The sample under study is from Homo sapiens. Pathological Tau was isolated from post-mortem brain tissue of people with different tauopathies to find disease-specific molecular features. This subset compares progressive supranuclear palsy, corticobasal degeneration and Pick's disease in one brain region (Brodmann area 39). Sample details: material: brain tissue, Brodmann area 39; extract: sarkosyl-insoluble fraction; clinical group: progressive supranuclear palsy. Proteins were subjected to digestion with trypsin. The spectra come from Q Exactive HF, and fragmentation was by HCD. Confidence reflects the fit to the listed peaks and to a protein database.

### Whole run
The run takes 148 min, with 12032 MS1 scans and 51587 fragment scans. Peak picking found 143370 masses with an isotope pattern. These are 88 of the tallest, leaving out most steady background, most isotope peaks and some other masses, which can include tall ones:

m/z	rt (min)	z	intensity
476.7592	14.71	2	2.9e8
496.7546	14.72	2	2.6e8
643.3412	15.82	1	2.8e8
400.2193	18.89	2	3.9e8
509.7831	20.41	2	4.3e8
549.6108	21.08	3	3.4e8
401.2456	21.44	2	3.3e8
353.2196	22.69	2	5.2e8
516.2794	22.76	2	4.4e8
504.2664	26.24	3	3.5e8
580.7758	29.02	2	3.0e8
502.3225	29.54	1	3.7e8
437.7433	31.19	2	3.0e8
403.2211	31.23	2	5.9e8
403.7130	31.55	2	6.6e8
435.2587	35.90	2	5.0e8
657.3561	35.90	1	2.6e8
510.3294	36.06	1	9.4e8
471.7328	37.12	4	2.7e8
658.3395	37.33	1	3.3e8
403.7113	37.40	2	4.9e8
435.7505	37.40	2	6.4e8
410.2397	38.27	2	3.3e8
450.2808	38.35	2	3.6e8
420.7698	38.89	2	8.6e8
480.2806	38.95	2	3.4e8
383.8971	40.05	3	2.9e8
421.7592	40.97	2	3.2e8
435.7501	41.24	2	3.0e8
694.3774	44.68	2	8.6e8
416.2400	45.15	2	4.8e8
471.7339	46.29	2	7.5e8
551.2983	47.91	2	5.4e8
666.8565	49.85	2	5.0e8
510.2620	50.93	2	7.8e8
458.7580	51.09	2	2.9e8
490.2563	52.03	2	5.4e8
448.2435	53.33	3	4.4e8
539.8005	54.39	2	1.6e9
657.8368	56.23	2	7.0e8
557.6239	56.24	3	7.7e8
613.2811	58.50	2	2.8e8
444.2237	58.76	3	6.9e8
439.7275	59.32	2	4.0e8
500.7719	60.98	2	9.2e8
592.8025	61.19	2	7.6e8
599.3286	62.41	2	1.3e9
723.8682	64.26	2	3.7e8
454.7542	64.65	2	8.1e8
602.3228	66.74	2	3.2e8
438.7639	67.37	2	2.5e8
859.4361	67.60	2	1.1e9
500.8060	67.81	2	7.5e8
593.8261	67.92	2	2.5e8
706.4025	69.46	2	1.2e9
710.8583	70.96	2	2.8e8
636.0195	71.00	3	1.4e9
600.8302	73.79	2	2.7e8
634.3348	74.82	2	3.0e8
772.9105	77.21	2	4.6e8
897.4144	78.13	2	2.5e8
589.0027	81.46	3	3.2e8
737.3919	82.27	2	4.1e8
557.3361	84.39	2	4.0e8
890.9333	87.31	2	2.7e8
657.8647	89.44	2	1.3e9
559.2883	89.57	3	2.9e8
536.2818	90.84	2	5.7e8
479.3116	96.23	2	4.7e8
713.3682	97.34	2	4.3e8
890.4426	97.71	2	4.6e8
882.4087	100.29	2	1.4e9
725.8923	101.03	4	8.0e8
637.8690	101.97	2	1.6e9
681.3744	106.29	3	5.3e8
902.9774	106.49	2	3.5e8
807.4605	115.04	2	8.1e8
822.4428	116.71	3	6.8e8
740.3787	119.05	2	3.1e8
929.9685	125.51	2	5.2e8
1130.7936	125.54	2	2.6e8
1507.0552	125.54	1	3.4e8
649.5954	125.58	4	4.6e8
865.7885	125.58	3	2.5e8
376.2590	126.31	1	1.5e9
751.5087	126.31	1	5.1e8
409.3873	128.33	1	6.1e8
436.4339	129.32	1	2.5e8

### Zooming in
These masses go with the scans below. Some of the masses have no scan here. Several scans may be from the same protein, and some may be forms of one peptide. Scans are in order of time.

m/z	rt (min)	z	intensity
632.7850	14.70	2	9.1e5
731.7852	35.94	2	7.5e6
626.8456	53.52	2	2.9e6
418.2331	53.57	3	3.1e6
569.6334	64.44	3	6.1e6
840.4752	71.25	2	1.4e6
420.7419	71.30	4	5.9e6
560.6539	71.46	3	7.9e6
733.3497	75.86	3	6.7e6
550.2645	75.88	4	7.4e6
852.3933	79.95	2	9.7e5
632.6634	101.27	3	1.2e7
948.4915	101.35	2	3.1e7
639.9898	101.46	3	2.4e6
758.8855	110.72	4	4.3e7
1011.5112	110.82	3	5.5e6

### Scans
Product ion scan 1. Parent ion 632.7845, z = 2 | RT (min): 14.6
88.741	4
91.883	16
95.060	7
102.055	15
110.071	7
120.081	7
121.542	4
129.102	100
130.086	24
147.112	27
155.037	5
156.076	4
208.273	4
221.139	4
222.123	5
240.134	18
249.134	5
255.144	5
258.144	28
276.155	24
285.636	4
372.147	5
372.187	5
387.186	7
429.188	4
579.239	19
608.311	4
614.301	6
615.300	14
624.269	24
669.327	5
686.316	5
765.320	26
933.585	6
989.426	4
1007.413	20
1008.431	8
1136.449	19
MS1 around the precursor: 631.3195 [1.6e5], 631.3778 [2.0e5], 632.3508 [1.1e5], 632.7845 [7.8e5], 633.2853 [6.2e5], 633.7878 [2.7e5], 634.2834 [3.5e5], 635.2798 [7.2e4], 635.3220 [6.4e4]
Proposed peptides:
#1 KENQWC[+71.0371]EEK [99%]
From: S-phase kinase-associated protein 1 (SKP1, P63208)
Matched peaks:
E immonium: 102.055
y1-H2O: 129.102
y1-NH3: 130.086
y1: 147.112
b2-H2O: 240.134
b2: 258.144
y2: 276.155
int(ENQ): 372.147
b3: 372.187
y3-H2O: 387.186
int(NQW): 429.188
y4: 579.239
p-NH3^2+: 624.269
b5: 686.316
y5: 765.320
b7: 989.426
y7: 1007.413
y8: 1136.449

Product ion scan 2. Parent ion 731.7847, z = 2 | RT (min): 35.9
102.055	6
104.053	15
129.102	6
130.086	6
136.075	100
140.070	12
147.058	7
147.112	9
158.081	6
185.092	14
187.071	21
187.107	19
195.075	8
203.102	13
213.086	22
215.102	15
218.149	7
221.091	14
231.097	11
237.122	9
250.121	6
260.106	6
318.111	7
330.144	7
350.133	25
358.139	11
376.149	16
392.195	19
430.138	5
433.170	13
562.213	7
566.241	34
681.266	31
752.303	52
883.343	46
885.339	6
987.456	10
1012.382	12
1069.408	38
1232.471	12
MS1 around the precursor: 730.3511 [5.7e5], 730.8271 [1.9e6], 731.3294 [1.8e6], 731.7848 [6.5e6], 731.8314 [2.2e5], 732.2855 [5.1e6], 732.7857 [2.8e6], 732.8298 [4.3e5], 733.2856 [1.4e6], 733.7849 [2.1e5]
Proposed peptides:
#1 ETYGEMADC[+71.0371]C[+71.0371]AK [99%]
From: Albumin (ALB, P02768)
Matched peaks:
a1: 102.055
M immonium: 104.053
y1-H2O: 129.102
y1-NH3: 130.086
Y immonium: 136.075
y1: 147.112
int(GE): 187.071
a2: 203.102
b2-H2O: 213.086
y2: 218.149
int(YG): 221.091
b2: 231.097
int(GEM): 318.111
int(YGE): 350.133
b3-H2O: 376.149
y3: 392.195
b4-H2O: 433.170
b5-H2O: 562.213
y4: 566.241
y5: 681.266
y6: 752.303
y7: 883.343
y8: 1012.382
y9: 1069.408
y10: 1232.471

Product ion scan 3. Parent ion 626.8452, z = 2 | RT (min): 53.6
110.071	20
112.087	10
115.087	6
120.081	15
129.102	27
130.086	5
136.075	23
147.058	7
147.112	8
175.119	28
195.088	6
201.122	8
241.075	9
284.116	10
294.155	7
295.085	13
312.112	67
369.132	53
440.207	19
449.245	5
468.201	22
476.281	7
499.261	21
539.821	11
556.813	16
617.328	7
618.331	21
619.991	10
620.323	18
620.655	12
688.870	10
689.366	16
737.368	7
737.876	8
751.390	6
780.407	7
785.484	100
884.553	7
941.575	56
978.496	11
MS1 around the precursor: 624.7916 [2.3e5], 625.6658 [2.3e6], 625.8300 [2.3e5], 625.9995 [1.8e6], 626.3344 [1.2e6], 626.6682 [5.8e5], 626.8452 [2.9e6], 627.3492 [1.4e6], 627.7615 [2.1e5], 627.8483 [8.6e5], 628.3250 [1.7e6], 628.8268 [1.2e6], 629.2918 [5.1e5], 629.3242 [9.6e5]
Proposed peptides:
#1 C[+71.0371]HGVPLVTISR [99%]
From: Dihydropyrimidinase-related protein 5 (DPYSL5, Q9BPU6) (or a close relative)
Matched peaks:
H immonium: 110.071
R-NH3 immonium: 112.087
a1: 147.058
y1: 175.119
int(HG): 195.088
int(VT): 201.122
a2: 284.116
int(HGV): 294.155
b2: 312.112
b3: 369.132
a4: 440.207
b4: 468.201
y4: 476.281
y10^2+: 539.821
p-NH3^2+: 618.331
y7: 785.484
y8: 884.553
y9: 941.575

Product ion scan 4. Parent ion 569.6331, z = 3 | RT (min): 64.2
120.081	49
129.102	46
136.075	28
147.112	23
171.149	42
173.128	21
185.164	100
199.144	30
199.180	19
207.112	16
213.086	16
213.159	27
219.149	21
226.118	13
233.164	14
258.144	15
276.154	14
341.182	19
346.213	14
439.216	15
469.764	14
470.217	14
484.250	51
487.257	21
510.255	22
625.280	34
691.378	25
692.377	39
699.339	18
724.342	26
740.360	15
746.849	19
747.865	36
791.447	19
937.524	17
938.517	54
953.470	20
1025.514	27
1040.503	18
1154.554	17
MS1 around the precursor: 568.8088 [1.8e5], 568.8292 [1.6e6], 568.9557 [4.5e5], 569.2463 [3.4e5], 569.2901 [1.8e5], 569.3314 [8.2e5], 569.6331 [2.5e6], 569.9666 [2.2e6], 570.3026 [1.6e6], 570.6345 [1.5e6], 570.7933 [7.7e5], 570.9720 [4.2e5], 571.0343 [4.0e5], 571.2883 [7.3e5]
Proposed peptides:
#1 VLPDKETSLVDAYEK [99%]
From: Dihydropyrimidinase-related protein 5 (DPYSL5, Q9BPU6)
Matched peaks:
y1-H2O: 129.102
Y immonium: 136.075
y1: 147.112
a2: 185.164
b2: 213.159
y2-H2O: 258.144
y2: 276.154
int(PDK): 341.182
y3: 439.216
y4: 510.255
y5: 625.280
y12^2+: 699.339
y6: 724.342
y13^2+: 747.865
y9: 1025.514
y10: 1154.554

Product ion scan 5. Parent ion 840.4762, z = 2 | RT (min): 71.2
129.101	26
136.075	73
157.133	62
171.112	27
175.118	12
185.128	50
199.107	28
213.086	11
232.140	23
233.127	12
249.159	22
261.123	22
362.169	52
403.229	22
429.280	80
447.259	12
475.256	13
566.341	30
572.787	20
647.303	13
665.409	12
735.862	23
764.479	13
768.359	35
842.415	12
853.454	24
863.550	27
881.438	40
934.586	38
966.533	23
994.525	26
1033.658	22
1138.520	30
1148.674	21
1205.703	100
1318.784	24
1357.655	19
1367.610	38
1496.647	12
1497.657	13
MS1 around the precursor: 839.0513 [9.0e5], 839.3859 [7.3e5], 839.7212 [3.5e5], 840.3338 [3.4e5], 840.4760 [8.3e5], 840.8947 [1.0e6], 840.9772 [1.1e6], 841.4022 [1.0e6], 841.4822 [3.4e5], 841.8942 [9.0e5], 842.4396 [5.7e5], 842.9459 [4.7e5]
Proposed peptides:
#1 TPYLGDVAVVVHPGKK [99%]
From: Dihydropyrimidinase-related protein 5 (DPYSL5, Q9BPU6)
Matched peaks:
y1-H2O: 129.101
Y immonium: 136.075
a2: 171.112
b2: 199.107
int(PY-CO): 233.127
int(PY): 261.123
b3: 362.169
y4: 429.280
a4: 447.259
b4: 475.256
y5: 566.341
b6: 647.303
y6: 665.409
y7: 764.479
y8: 863.550
y9: 934.586
y10: 1033.658
y11: 1148.674
y12: 1205.703
y13: 1318.784

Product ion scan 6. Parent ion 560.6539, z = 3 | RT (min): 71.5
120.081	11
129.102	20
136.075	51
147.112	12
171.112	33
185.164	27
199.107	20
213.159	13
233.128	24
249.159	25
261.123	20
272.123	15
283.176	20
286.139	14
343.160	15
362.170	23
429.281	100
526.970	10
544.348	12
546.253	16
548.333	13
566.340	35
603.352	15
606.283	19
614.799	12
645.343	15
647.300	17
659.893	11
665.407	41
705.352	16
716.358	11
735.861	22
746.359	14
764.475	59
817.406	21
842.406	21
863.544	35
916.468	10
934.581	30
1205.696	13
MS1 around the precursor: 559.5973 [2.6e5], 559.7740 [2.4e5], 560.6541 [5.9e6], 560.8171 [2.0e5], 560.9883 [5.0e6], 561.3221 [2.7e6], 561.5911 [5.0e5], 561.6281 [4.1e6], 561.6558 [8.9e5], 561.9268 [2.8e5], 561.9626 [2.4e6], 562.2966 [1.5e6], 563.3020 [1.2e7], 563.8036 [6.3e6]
Same neutral mass as scan 5, in a different charge state and at about the same time. Shared peaks include that scan's b6, y4, y5, y6, y7, y8, y9 and y12.
Proposed peptides:
#1 TPYLGDVAVVVHPGKK [99%]
From: Dihydropyrimidinase-related protein 5 (DPYSL5, Q9BPU6)
Matched peaks:
y1-H2O: 129.102
Y immonium: 136.075
y1: 147.112
a2: 171.112
b2: 199.107
int(PY-CO): 233.128
int(PY): 261.123
int(GDV): 272.123
int(PGK): 283.176
int(LGD): 286.139
int(GDVA): 343.160
b3: 362.170
y4: 429.281
y15^3+: 526.970
int(PYLGD): 546.253
y5: 566.340
y12^2+: 603.352
b6: 647.300
y13^2+: 659.893
y6: 665.407
y7: 764.475
b8: 817.406
y8: 863.544
b9: 916.468
y9: 934.581
y12: 1205.696

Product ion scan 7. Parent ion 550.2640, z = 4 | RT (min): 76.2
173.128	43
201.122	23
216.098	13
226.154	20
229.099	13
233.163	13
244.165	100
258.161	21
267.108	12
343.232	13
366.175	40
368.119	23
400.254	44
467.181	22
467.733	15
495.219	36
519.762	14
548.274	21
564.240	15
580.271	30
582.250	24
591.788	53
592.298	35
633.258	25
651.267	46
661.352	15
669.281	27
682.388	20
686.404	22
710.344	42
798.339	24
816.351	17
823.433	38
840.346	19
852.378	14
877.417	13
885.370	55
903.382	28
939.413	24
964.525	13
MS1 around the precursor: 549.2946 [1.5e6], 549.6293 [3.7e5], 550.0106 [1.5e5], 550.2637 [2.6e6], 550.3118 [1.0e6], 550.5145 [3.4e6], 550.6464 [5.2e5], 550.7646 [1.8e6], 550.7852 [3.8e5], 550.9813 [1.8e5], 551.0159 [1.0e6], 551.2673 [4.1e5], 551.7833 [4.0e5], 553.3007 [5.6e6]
Proposed peptides:
#1 DLHESSFSLSGSQIDDHVPK [99%]
From: Dihydropyrimidinase-related protein 5 (DPYSL5, Q9BPU6)
Matched peaks:
a2: 201.122
int(SQ): 216.098
y2-H2O: 226.154
y2: 244.165
int(HE): 267.108
y3: 343.232
b3: 366.175
int(DDH): 368.119
y8-NH3^2+: 467.733
b4: 495.219
y9^2+: 519.762
y10^2+: 548.274
b5-H2O: 564.240
b5: 582.250
y11^2+: 591.788
b6-H2O: 651.267
b6: 669.281
y6: 710.344
b7-H2O: 798.339
b7: 816.351
y7: 823.433
b8-H2O: 885.370
b8: 903.382

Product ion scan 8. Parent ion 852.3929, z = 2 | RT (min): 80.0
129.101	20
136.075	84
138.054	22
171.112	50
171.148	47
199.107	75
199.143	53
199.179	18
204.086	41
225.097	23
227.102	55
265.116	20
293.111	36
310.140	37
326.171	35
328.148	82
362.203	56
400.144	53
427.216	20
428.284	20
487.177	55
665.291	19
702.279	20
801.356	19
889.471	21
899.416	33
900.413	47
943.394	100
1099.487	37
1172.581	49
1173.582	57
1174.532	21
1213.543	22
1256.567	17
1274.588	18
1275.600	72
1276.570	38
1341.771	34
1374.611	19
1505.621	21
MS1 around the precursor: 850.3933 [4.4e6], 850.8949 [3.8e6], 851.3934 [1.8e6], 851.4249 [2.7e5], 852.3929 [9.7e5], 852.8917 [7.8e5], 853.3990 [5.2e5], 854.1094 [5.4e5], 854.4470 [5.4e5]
Proposed peptides:
#1 VVYENGVFMCAEGTGK [90%]
From: Dihydropyrimidinase-related protein 5 (DPYSL5, Q9BPU6)
Matched peaks:
y1-H2O: 129.101
Y immonium: 136.075
a2: 171.148
b2: 199.143
b3: 362.203
y7: 665.291
y9: 943.394
y11: 1099.487
b11: 1213.543
y14: 1505.621

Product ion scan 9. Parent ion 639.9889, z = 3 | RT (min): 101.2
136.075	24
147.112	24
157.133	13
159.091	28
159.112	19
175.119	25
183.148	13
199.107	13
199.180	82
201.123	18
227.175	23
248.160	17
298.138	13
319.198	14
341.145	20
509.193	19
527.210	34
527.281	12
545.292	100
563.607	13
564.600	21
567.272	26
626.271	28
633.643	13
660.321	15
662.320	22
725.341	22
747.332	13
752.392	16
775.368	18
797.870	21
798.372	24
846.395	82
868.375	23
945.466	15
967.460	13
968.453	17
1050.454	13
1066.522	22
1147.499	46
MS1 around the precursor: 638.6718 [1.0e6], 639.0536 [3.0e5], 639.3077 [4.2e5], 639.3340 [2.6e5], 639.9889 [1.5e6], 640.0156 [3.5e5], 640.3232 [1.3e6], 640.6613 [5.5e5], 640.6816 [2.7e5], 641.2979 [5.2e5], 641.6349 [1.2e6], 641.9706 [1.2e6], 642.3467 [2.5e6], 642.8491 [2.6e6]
Proposed peptides:
#1 IIPGADADVVVWDPEATK and a sodium ion in place of a proton (+21.982 Da), position not fixed by the fragments [90%]
From: Dihydropyrimidinase-related protein 5 (DPYSL5, Q9BPU6)
Matched peaks:
y1: 147.112
W immonium: 159.091
a2: 199.180
b2: 227.175
y2: 248.160
int(PEA): 298.138
y3: 319.198
int(PGAD): 341.145
int(PGADAD): 527.210
y5-H2O: 527.281
y5: 545.292
y16^3+: 564.600
y15^2+: 797.870
y15^2+ isotope: 798.372
y16^2+: 846.395
y7: 868.375
y9: 1066.522

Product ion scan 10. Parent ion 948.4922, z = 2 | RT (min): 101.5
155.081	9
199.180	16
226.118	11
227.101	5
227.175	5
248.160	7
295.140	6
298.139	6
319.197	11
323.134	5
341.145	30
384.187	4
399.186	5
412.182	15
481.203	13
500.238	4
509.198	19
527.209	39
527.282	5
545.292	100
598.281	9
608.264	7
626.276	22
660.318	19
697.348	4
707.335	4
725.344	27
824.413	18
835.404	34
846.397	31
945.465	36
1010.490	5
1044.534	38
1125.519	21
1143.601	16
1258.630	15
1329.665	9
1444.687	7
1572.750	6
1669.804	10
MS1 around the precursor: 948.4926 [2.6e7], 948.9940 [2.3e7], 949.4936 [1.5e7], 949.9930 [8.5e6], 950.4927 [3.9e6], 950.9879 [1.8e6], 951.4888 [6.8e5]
Compared with scan 9, this peptide measures about 21.98 Da lighter. Shared peaks include that scan's b2, y2, y3 and y5. Moved by the same mass, divided by the ion's charge: scan 9's y7 to 846.397, y9 to 1044.534, y16^2+ to 835.404.
Proposed peptides:
#1 IIPGADADVVVWDPEATK [99%]
From: Dihydropyrimidinase-related protein 5 (DPYSL5, Q9BPU6)
Matched peaks:
int(PG): 155.081
a2: 199.180
int(PGA): 226.118
int(PE): 227.101
b2: 227.175
y2: 248.160
int(PEA): 298.139
y3: 319.197
int(PGAD): 341.145
int(PEAT): 399.186
int(PGADA): 412.182
int(PGADAD): 527.209
y5-H2O: 527.282
y5: 545.292
y6: 660.318
y16^2+: 835.404
y7: 846.397
y8: 945.465
y9: 1044.534
y10: 1143.601
y11: 1258.630
y12: 1329.665
y13: 1444.687
y15: 1572.750
y16: 1669.804

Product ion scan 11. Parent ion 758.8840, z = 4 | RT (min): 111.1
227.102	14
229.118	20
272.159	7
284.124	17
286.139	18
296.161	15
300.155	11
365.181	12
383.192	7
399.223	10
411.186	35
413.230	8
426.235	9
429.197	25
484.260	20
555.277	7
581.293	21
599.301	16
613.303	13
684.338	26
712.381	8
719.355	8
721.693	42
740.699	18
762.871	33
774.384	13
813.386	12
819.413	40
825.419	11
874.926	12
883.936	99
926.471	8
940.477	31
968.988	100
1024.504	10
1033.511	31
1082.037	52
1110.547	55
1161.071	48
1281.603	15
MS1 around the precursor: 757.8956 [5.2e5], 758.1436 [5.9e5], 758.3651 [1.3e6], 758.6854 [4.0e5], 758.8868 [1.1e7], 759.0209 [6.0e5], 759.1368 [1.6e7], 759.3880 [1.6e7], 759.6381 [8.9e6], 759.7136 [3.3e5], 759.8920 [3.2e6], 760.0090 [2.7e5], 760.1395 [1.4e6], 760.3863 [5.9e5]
Proposed peptides:
#1 EALDLGITGPEGIEISRPEELEAEATHR [99%]
From: Dihydropyrimidinase-related protein 5 (DPYSL5, Q9BPU6)
Matched peaks:
int(PE): 227.102
int(LD): 229.118
int(GIT): 272.159
int(GPE): 284.124
int(DLG): 286.139
b3-H2O: 296.161
int(ALD): 300.155
int(LDLG): 399.223
b4-H2O: 411.186
b4: 429.197
y4: 484.260
b6-H2O: 581.293
b6: 599.301
y5: 613.303
y6: 684.338
b7: 712.381
y12^2+: 719.355
y19^3+: 721.693
y20^3+: 740.699
y13^2+: 762.871
y21^3+: 774.384
y7: 813.386
y14^2+: 819.413
y15-H2O^2+: 874.926
y15^2+: 883.936
y8: 926.471
y16^2+: 940.477
y17^2+: 968.988
y18-H2O^2+: 1024.504
y18^2+: 1033.511
y19^2+: 1082.037
y20^2+: 1110.547
y21^2+: 1161.071
y11: 1281.603

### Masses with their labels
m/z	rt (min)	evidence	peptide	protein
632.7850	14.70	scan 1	KENQWC[+71.0371]EEK	SKP1
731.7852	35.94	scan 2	ETYGEMADC[+71.0371]C[+71.0371]AK	ALB
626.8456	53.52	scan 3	C[+71.0371]HGVPLVTISR	DPYSL5 (or a close relative)
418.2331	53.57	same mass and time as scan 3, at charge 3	C[+71.0371]HGVPLVTISR	DPYSL5 (or a close relative)
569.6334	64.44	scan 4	VLPDKETSLVDAYEK	DPYSL5
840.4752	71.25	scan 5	TPYLGDVAVVVHPGKK	DPYSL5
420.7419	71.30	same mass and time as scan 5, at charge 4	TPYLGDVAVVVHPGKK	DPYSL5
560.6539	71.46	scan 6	TPYLGDVAVVVHPGKK	DPYSL5
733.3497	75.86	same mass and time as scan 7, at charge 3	DLHESSFSLSGSQIDDHVPK	DPYSL5
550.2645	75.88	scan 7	DLHESSFSLSGSQIDDHVPK	DPYSL5
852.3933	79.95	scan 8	VVYENGVFMCAEGTGK	DPYSL5
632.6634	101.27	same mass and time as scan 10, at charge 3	IIPGADADVVVWDPEATK	DPYSL5
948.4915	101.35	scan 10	IIPGADADVVVWDPEATK	DPYSL5
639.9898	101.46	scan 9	IIPGADADVVVWDPEATK and a sodium ion in place of a proton (+21.982 Da), position not fixed by the fragments	DPYSL5
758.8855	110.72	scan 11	EALDLGITGPEGIEISRPEELEAEATHR	DPYSL5
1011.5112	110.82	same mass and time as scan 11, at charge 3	EALDLGITGPEGIEISRPEELEAEATHR	DPYSL5

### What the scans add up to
- Scans 3, 4, 5, 6, 7, 8, 9, 10 and 11: 7 peptides of Dihydropyrimidinase-related protein 5 (DPYSL5, Q9BPU6). These scans cover residues 101-115, 204-231, 394-411, 432-442, 445-460, 490-505 and 527-546 of its 564 residues. 1 of the peptides could also come from a close relative.